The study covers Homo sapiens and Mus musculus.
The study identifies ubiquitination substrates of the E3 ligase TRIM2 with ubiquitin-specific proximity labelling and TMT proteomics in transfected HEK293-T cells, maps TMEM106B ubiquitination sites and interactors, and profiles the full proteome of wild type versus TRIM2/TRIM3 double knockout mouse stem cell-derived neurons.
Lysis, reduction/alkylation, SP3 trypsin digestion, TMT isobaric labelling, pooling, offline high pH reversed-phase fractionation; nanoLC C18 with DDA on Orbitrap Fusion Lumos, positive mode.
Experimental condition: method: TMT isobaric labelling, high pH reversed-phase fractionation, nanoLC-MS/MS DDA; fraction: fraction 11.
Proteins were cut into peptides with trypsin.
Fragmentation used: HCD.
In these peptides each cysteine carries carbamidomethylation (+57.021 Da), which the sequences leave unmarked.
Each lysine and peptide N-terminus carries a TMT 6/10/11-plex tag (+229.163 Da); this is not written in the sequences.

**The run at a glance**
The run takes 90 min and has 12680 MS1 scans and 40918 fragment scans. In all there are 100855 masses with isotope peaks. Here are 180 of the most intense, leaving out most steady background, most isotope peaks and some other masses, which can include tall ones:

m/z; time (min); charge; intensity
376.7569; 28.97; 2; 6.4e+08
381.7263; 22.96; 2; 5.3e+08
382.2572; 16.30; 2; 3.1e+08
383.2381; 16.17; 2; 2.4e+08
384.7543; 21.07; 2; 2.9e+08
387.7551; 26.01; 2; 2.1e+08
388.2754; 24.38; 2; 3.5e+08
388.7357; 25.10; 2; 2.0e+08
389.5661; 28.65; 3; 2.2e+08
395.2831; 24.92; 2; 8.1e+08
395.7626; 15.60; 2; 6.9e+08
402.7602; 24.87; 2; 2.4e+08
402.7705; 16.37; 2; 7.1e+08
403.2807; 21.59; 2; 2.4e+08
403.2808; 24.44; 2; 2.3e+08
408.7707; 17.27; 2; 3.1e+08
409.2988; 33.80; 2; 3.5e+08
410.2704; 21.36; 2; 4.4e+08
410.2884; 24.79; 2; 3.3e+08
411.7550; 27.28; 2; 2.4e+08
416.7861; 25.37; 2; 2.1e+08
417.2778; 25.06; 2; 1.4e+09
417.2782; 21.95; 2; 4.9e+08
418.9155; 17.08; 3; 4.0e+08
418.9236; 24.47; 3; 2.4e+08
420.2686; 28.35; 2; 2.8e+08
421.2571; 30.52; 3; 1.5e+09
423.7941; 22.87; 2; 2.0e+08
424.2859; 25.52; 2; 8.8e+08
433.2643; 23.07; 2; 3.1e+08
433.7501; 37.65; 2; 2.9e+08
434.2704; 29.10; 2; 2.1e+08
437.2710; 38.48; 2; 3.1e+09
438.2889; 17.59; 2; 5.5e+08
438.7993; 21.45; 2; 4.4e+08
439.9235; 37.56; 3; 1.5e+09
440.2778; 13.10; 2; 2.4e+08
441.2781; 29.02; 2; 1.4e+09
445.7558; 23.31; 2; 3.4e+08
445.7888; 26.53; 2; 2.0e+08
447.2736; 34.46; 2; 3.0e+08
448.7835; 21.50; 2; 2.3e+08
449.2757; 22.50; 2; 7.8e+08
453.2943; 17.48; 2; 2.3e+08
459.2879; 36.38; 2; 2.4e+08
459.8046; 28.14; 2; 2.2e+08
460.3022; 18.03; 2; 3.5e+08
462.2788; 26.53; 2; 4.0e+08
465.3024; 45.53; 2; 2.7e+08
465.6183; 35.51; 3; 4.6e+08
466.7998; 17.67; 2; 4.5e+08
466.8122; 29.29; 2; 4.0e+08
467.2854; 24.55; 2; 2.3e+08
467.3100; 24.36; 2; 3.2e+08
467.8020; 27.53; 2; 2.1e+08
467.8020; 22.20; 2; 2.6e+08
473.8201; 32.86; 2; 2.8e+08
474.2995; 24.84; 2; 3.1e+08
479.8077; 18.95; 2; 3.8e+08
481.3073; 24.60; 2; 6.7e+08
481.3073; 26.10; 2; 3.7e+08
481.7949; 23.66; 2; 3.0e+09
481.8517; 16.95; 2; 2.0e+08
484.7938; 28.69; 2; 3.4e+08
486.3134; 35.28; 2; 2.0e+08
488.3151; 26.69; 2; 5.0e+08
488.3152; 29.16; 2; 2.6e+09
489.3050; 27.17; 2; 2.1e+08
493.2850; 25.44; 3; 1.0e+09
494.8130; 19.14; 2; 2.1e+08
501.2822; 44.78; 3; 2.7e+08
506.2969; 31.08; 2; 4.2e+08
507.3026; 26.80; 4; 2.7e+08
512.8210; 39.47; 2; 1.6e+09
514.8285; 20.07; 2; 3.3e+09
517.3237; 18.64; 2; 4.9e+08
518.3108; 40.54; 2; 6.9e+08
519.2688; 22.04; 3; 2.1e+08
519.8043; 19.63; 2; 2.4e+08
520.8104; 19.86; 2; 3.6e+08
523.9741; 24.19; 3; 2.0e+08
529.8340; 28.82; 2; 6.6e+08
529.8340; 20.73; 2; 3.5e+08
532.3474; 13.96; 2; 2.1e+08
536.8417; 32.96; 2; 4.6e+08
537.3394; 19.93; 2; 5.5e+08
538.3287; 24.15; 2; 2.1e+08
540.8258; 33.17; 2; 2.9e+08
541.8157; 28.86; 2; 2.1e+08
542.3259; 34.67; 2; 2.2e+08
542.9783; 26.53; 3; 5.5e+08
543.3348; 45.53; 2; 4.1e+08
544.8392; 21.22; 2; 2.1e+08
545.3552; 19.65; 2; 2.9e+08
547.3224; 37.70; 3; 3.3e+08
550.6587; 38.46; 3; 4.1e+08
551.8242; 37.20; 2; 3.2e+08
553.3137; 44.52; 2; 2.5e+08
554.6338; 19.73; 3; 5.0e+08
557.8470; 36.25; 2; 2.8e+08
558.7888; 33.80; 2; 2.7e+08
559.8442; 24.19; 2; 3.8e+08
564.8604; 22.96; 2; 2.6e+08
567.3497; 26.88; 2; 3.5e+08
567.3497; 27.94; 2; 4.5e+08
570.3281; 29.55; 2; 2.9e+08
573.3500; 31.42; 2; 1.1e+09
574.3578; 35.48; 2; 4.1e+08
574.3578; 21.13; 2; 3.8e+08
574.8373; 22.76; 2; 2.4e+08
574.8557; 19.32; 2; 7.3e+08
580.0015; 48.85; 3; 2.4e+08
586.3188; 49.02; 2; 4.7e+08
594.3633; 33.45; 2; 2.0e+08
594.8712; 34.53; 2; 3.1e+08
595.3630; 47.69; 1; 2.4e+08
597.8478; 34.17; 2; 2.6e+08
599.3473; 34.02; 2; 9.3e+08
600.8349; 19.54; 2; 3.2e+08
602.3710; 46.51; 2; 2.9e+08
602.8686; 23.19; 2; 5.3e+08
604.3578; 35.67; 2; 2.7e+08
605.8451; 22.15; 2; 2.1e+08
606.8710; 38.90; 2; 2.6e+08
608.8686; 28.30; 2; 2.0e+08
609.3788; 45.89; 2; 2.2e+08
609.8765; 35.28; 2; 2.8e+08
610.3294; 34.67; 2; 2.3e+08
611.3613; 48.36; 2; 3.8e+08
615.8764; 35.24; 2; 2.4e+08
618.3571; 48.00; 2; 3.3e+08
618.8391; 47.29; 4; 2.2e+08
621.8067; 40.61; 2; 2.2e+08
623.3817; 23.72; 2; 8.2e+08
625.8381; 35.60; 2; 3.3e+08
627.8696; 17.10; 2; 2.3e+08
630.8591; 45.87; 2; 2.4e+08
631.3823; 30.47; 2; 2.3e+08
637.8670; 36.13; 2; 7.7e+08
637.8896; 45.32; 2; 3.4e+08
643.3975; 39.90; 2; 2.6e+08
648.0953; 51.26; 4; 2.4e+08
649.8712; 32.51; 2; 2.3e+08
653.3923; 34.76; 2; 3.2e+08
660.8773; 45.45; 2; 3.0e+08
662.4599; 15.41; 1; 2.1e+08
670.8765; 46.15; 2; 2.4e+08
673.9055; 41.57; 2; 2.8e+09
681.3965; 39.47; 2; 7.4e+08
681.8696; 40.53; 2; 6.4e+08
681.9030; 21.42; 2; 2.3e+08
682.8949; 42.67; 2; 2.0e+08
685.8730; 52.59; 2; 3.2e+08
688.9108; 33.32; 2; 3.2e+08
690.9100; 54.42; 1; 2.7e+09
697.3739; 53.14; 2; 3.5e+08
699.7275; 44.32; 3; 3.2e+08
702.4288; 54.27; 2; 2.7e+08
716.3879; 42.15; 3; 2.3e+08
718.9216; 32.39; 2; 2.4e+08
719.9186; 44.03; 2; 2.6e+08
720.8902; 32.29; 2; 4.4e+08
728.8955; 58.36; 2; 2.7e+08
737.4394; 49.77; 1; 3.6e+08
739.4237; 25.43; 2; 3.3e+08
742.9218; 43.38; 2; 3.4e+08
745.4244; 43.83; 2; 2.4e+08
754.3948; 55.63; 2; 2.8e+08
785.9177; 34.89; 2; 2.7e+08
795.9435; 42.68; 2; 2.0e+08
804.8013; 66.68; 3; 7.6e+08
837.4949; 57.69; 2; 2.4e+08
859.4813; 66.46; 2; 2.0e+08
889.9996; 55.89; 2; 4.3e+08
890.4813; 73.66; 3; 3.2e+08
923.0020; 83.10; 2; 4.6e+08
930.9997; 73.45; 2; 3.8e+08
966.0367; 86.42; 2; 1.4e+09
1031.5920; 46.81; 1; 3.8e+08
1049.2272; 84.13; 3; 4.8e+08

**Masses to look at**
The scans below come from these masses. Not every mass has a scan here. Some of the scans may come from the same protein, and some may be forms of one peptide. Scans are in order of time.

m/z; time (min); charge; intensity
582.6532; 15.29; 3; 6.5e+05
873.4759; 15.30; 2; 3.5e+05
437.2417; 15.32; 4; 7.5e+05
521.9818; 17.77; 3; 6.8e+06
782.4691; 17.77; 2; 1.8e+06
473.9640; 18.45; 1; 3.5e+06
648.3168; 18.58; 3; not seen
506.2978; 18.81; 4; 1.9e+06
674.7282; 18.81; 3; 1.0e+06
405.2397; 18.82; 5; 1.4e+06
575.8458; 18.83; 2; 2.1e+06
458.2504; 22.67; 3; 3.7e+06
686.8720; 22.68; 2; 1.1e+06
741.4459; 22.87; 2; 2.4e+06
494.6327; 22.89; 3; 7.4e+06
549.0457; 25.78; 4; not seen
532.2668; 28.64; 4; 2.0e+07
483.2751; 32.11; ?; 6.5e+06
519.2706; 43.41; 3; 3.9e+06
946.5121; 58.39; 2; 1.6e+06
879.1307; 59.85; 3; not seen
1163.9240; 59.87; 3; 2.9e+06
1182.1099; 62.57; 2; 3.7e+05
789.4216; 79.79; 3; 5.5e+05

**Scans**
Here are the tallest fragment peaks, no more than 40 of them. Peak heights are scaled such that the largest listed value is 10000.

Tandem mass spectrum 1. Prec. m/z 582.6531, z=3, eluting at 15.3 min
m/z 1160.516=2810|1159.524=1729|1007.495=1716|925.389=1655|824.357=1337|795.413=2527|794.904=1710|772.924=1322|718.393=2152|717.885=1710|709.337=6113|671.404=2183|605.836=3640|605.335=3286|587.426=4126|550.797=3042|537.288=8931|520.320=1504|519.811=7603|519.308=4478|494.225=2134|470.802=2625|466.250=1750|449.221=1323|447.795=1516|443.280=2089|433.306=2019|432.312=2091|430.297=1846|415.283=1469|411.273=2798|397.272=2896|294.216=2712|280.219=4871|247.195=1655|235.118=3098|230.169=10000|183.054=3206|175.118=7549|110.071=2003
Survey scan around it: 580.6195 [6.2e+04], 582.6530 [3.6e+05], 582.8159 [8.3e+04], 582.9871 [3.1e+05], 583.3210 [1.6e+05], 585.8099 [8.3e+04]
Top candidate: KPHTN[Deamidated]GDAPGHR
Conf.: 0.99
Alternative assignments: none
From: TBC1 domain family member 15 (Tbc1d15, Q9CXF4)
Fragment matches:
y1	175.118
y4	466.250
y5	537.288
y7	709.337
y8	824.357
y11	1159.524
b1	587.426
b1++	294.216
b3++	411.273
b5++	519.308
b7++	605.335
b10++	717.885
y4-NH3	449.221
PH internal	235.118
immonium H	110.071
intact tag	230.169
b7++ M+1	605.836
b10++ M+1	718.393

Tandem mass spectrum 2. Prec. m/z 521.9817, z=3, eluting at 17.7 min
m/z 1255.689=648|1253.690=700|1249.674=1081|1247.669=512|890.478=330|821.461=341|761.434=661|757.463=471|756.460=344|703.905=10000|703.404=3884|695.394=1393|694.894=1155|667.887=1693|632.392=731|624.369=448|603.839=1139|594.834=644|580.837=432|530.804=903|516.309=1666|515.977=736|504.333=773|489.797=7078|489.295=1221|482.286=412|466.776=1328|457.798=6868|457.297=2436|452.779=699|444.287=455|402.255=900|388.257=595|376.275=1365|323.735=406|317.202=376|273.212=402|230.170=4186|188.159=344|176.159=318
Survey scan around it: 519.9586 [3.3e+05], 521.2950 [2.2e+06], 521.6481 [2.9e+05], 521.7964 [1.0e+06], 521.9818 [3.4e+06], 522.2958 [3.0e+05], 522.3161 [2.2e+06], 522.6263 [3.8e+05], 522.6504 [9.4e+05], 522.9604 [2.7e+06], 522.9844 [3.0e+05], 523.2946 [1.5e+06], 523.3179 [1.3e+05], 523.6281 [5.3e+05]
Top candidate: SKEEQQK
Conf.: 0.99
Alternative assignments: none
From: Small ribosomal subunit protein uS5m (Mrps5, Q99N87)
Fragment matches:
y1	376.275
y2	504.333
y3	632.392
y4	761.434
y5	890.478
y6++	624.369
b1	317.202
b3++	402.255
b4++	466.776
b5++	530.804
b6++	594.834
parent-H2O+++	515.977
parent-NH3+++	516.309
intact tag	230.170

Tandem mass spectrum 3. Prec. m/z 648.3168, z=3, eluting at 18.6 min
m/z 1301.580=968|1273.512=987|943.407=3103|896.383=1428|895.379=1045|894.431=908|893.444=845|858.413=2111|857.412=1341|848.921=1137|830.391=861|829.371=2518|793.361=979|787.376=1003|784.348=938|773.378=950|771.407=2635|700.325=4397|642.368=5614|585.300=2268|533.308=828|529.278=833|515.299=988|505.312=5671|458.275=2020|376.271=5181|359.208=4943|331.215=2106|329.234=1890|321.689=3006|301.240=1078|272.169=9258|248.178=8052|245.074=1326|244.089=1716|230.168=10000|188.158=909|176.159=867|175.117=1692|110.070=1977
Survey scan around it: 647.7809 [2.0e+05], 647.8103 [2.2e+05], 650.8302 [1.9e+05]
Top candidate: EPEDENTQEHEK
Conf.: 0.99
Alternative assignments: none
From: Nucleolar pre-ribosomal-associated protein 1 (Urb1, Q571H0)
Fragment matches:
y1	376.271
y2	505.312
y3	642.368
y3++	321.689
y4	771.407
b1	359.208
b3	585.300
b4	700.325
b5	829.371
b6	943.407
y11-NH3++	784.348
a1	331.215
EN internal	244.089
ED internal	245.074
immonium H	110.070
intact tag	230.168

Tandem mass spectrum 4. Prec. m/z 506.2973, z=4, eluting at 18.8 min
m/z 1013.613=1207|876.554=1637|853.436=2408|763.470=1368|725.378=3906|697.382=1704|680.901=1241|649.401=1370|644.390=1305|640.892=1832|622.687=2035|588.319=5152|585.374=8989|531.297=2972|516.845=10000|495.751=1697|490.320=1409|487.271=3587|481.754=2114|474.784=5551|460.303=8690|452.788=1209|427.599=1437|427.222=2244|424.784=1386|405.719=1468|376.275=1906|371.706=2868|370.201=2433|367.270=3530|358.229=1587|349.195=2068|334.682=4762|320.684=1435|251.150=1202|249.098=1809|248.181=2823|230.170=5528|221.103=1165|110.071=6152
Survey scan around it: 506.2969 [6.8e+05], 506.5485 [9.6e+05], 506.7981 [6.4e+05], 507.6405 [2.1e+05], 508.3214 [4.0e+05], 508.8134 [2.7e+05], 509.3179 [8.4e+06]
Top candidate: QETHQHLADKK
Conf.: 0.99
Alternative assignments: none
From: Small ribosomal subunit protein uS5m (Mrps5, Q99N87)
Fragment matches:
y1	376.275
y2++	367.270
y3++	424.784
y4++	460.303
y5++	516.845
y6++	585.374
y7++	649.401
b1	358.229
b2	487.271
b3	588.319
b4	725.378
b5	853.436
b5++	427.222
b6++	495.751
y7-NH3++	640.892
a4	697.382
HL internal	251.150
immonium H	110.071
intact tag	230.170

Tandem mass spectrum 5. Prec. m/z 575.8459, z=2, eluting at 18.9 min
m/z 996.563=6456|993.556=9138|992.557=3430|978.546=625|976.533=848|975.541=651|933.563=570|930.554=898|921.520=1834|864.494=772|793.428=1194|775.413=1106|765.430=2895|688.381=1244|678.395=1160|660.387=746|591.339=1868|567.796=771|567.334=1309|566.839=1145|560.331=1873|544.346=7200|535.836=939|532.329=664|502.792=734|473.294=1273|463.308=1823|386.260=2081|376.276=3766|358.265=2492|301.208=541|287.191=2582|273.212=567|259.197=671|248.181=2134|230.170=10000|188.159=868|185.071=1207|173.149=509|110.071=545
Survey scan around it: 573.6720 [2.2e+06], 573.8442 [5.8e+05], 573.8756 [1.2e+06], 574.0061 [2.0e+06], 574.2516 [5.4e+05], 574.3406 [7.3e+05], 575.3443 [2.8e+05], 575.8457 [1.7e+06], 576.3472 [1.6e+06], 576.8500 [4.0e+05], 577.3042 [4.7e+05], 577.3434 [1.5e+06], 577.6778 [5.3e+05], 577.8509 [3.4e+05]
Top candidate: GVSSQSK
Conf.: 0.90
Alternative assignments: none
From: Zinc finger protein 652 (Znf652, Q5DU09)
Fragment matches:
y1	376.276
y2	463.308
y4	678.395
y5	765.430
y6	864.494
b1	287.191
b2	386.260
b3	473.294
b5	688.381
b6	775.413
y4-H2O	660.387
a1	259.197
a2	358.265
parent-H2O++	566.839
parent-NH3++	567.334
intact tag	230.170

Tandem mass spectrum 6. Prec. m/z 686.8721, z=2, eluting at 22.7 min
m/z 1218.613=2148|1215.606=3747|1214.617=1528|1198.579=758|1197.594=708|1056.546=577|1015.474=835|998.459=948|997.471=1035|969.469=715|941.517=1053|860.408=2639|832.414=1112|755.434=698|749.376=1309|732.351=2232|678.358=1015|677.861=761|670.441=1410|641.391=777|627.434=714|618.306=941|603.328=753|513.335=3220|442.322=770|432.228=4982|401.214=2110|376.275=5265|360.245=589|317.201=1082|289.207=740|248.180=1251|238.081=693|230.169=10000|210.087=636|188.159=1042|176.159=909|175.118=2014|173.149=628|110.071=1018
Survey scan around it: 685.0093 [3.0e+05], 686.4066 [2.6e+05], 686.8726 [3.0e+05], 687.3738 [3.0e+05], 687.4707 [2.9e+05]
Top candidate: SDWNQHK
Conf.: 0.99
Alternative assignments: none
From: Myc box-dependent-interacting protein 1 (Bin1, O08539)
Fragment matches:
y1	376.275
y2	513.335
y3	641.391
y4	755.434
y5	941.517
y6	1056.546
b1	317.201
b2	432.228
b3	618.306
b4	732.351
b5	860.408
b6	997.471
a1	289.207
a5	832.414
a6	969.469
parent-H2O++	677.861
parent-NH3++	678.358
immonium H	110.071
intact tag	230.169

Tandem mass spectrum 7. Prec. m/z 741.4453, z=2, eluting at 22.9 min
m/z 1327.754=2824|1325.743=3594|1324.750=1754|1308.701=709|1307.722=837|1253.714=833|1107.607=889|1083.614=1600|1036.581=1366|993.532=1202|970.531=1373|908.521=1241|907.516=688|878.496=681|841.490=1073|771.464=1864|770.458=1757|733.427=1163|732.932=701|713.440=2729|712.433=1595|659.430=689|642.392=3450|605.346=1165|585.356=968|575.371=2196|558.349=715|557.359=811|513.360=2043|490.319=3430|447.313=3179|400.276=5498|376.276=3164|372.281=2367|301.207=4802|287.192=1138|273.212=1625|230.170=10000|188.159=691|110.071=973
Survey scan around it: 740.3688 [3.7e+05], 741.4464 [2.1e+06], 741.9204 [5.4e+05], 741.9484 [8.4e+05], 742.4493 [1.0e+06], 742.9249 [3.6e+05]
Top candidate: AVIEQHQAK
Conf.: 0.99
Alternative assignments: none
From: Nucleolar pre-ribosomal-associated protein 1 (Urb1, Q571H0)
Fragment matches:
y1	376.276
y2	447.313
y3	575.371
y4	712.433
b1	301.207
b2	400.276
b3	513.360
b5	770.458
b6	907.516
y3-H2O	557.359
y3-NH3	558.349
a1	273.212
a2	372.281
parent-NH3++	732.932
immonium H	110.071
intact tag	230.170
parent-NH3++ M+1	733.427

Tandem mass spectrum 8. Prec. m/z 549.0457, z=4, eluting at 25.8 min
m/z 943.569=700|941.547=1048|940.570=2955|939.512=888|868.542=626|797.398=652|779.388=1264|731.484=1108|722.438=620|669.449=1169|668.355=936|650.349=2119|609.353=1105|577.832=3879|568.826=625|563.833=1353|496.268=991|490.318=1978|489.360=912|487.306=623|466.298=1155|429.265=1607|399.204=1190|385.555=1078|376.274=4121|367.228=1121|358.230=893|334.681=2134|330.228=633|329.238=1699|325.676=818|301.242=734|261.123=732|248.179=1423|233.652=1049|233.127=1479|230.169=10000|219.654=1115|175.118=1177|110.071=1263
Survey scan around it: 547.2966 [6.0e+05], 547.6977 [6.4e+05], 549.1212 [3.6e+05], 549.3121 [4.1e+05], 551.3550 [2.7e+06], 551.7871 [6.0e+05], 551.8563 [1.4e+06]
Top candidate: VHSDEKPYECNK
Conf.: 0.99
Alternative assignments: none
From: Zinc finger protein 383 (Zfp383, A0A087WRR7)
Fragment matches:
y1	376.274
y2	490.318
y3	650.349
y3++	325.676
y4	779.388
b1	329.238
b2	466.298
b2++	233.652
b4	668.355
b4++	334.681
b5	797.398
b5++	399.204
b6++	577.832
b6+++	385.555
b6-H2O++	568.826
a1	301.242
PY-CO internal	233.127
PY internal	261.123
EK internal	487.306
immonium H	110.071
intact tag	230.169

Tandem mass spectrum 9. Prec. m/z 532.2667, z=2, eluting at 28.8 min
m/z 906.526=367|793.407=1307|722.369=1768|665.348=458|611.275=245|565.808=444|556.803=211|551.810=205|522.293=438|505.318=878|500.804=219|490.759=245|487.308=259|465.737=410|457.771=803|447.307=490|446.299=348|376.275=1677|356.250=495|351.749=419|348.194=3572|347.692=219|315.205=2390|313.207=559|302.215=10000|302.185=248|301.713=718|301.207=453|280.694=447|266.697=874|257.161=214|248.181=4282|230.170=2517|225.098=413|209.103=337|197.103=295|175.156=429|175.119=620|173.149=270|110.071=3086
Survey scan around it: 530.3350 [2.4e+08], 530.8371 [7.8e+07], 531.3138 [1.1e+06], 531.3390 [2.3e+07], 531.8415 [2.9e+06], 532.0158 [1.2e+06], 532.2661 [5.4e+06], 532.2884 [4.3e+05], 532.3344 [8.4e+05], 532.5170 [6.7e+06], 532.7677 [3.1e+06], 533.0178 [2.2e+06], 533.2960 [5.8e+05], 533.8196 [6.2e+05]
Top candidate: no reliable match

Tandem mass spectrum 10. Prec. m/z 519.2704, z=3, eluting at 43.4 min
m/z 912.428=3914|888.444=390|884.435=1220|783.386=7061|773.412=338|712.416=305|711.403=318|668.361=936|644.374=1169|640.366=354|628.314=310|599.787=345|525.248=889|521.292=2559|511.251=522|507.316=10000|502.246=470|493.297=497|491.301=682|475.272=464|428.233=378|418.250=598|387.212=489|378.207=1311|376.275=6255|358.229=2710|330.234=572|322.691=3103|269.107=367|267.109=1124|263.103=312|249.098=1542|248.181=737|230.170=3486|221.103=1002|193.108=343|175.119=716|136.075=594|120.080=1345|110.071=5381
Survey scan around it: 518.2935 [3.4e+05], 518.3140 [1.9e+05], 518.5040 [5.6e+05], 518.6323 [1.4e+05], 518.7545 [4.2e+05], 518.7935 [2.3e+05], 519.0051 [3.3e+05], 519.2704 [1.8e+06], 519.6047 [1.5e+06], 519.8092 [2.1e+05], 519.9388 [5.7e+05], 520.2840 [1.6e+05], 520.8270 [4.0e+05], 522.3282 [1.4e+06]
Top candidate: QYFDEHMK
Conf.: 0.99
Alternative assignments: none
From: Zinc finger protein 652 (Znf652, Q5DU09) (or a close relative)
Fragment matches:
y1	376.275
y2	507.316
y3	644.374
y3++	322.691
y4	773.412
y4++	387.212
y5	888.444
y7++	599.787
b1	358.229
b2	521.292
b3	668.361
b4	783.386
b5	912.428
b6++	525.248
y4-H2O++	378.207
a1	330.234
a2	493.297
a3	640.366
a5	884.435
EH-H2O internal	249.098
FD internal	263.103
EH internal	267.109
HM internal	269.107
immonium H	110.071
immonium F	120.080
immonium Y	136.075
intact tag	230.170

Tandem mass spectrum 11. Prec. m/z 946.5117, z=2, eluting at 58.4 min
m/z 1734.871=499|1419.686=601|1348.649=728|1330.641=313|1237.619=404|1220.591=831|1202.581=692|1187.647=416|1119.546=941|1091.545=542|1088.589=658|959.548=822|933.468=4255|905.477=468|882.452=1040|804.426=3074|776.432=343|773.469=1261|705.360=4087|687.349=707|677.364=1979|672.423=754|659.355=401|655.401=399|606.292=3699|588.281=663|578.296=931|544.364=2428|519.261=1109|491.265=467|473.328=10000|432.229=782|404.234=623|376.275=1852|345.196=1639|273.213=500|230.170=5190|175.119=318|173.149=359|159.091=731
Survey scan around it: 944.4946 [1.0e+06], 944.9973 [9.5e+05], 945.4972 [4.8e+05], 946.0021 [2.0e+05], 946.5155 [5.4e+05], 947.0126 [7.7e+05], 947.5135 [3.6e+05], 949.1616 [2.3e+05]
Top candidate: DSSSVVEWTQAPK
Conf.: 0.99
Alternative assignments: none
From: TBC1 domain family member 15 (Tbc1d15, Q9CXF4)
Fragment matches:
y1	376.275
y2	473.328
y3	544.364
y4	672.423
y5	773.469
y6	959.548
y7	1088.589
y8	1187.647
b1	345.196
b2	432.229
b3	519.261
b4	606.292
b5	705.360
b6	804.426
b7	933.468
b8	1119.546
b9	1220.591
b10	1348.649
b11	1419.686
y4-NH3	655.401
b4-H2O	588.281
b5-H2O	687.349
b9-H2O	1202.581
b10-H2O	1330.641
a2	404.234
a3	491.265
a4	578.296
a5	677.364
a6	776.432
a7	905.477
immonium W	159.091
intact tag	230.170

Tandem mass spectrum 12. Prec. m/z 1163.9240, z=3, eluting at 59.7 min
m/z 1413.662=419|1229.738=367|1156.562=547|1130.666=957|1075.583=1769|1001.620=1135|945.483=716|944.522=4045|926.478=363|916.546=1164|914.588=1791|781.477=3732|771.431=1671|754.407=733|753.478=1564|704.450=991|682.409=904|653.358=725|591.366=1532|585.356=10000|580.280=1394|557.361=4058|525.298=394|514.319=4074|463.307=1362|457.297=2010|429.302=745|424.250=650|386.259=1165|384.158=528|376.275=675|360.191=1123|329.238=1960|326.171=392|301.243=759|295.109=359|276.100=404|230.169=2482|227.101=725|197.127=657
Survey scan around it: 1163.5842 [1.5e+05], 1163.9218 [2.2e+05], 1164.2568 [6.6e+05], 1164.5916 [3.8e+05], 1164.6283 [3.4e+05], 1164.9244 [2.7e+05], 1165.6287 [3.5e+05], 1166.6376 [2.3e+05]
Top candidate: unknown

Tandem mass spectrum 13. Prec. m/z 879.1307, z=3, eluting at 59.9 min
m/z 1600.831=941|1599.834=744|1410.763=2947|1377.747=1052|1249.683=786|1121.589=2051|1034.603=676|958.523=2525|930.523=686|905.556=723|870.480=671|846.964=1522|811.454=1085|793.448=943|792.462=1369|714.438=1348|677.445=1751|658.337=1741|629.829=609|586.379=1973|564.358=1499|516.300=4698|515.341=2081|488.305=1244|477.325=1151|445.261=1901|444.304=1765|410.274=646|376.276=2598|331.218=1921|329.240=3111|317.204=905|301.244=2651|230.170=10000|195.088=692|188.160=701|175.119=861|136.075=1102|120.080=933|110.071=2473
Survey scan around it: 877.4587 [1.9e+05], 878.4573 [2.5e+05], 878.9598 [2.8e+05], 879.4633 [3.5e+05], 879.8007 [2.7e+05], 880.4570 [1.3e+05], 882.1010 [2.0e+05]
Top candidate: SQAPPTFYHGASQELDLSTK
Conf.: 0.99
Alternative assignments: none
From: Zinc finger protein 652 (Znf652, Q5DU09)
Fragment matches:
y1	376.276
y2	477.325
y3	564.358
y4	677.445
y5	792.462
y6	905.556
y7	1034.603
y9	1249.683
y11	1377.747
b1	317.204
b2	445.261
b3	516.300
b6	811.454
b7	958.523
b8	1121.589
b9++	629.829
b10++	658.337
b6-H2O	793.448
a3	488.305
a7	930.523
HG internal	195.088
immonium H	110.071
immonium F	120.080
immonium Y	136.075
intact tag	230.170

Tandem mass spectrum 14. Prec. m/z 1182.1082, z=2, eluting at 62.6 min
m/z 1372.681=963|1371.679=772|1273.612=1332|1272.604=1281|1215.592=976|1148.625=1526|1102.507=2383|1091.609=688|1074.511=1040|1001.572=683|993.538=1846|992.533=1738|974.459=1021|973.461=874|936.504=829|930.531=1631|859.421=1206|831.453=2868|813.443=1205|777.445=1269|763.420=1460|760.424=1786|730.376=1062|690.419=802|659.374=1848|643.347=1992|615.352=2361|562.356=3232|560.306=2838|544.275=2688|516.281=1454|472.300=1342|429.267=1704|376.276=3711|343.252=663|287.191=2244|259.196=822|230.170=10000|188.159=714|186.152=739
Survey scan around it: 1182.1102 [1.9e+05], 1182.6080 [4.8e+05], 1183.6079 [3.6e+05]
Top candidate: GPCVSENELGVGGTSQWK
Conf.: 0.99
Alternative assignments: none
From: Protein transport protein Sec23B (Sec23b, Q9D662)
Fragment matches:
y1	376.276
y2	562.356
y3	690.419
y4	777.445
y7	992.533
y8	1091.609
y9	1148.625
b1	287.191
b3	544.275
b4	643.347
b5	730.376
b6	859.421
b7	973.461
b8	1102.507
b9	1215.592
b10	1272.604
b11	1371.679
y4-NH3	760.424
a1	259.196
a3	516.281
a4	615.352
a8	1074.511
intact tag	230.170
b7 M+1	974.459
y7 M+1	993.538
b10 M+1	1273.612
b11 M+1	1372.681

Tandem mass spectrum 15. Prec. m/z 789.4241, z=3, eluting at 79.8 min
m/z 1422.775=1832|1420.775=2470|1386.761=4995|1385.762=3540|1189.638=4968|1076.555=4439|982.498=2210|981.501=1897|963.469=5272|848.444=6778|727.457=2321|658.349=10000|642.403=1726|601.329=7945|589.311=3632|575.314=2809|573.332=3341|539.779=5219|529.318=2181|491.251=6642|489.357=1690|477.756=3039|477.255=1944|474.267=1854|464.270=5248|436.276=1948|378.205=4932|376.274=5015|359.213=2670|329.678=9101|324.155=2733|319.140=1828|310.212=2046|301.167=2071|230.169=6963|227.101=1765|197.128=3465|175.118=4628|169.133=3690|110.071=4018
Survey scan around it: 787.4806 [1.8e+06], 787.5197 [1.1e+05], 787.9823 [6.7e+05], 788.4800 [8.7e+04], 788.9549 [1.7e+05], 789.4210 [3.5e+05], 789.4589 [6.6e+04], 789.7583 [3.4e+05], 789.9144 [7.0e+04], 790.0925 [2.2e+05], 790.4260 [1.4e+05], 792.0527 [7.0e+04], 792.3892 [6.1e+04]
Top candidate: SFHGPPEPVLLDSSSILADR
Conf.: 0.99
Alternative assignments: none
From: Protein transport protein Sec23B (Sec23b, Q9D662)
Fragment matches:
y1	175.118
y4	474.267
y8	848.444
y9	963.469
y10	1076.555
y11	1189.638
y13	1385.762
b2	464.270
b3	601.329
b3++	301.167
b4	658.349
b4++	329.678
b5++	378.205
b7	981.501
b7++	491.251
b8++	539.779
b9++	589.311
a2	436.276
a3	573.332
PV-CO internal	169.133
PV internal	197.128
PE internal	227.101
PVL internal	310.212
PPE internal	324.155
immonium H	110.071
intact tag	230.169
b7 M+1	982.498
y13 M+1	1386.761

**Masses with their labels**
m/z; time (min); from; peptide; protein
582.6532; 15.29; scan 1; KPHTN[Deamidated]GDAPGHR; Tbc1d15
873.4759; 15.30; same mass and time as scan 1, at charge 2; KPHTN[Deamidated]GDAPGHR; Tbc1d15
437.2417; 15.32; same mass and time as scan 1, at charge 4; KPHTN[Deamidated]GDAPGHR; Tbc1d15
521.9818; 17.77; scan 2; SKEEQQK; Mrps5
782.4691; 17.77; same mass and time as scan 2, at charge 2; SKEEQQK; Mrps5
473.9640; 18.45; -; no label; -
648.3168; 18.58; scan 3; EPEDENTQEHEK; Urb1
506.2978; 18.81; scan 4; QETHQHLADKK; Mrps5
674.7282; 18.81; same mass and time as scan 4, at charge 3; QETHQHLADKK; Mrps5
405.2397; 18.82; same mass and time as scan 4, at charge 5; QETHQHLADKK; Mrps5
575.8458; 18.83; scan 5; GVSSQSK; Znf652
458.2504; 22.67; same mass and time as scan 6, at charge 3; SDWNQHK; Bin1
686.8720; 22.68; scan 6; SDWNQHK; Bin1
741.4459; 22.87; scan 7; AVIEQHQAK; Urb1
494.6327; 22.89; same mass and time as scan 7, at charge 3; AVIEQHQAK; Urb1
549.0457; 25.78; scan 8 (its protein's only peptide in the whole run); VHSDEKPYECNK; Zfp383 (rests on one peptide)
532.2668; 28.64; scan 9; no label; -
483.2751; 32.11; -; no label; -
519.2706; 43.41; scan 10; QYFDEHMK; Znf652 (or a close relative)
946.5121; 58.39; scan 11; DSSSVVEWTQAPK; Tbc1d15
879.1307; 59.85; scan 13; SQAPPTFYHGASQELDLSTK; Znf652
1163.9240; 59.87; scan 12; no label; -
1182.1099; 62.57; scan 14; GPCVSENELGVGGTSQWK; Sec23b
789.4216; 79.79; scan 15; SFHGPPEPVLLDSSSILADR; Sec23b

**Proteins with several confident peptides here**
- Scans 1 and 11: 2 peptides of TBC1 domain family member 15 (Tbc1d15, Q9CXF4). These scans cover residues 69-81 and 109-120 of its 671 residues.
- Scans 2 and 4: 2 peptides of Small ribosomal subunit protein uS5m (Mrps5, Q99N87). These scans cover residues 163-169 and 358-368 of its 432 residues.
- Scans 3 and 7: 2 peptides of Nucleolar pre-ribosomal-associated protein 1 (Urb1, Q571H0). These scans cover residues 1395-1406 and 1999-2007 of its 2274 residues.
- Scans 5, 10 and 13: 3 peptides of Zinc finger protein 652 (Znf652, Q5DU09). These scans cover residues 30-49, 135-141 and 425-432 of its 608 residues. 1 of the peptides could also come from a close relative.
- Scans 14 and 15: 2 peptides of Protein transport protein Sec23B (Sec23b, Q9D662). These scans cover residues 432-449 and 629-648 of its 767 residues.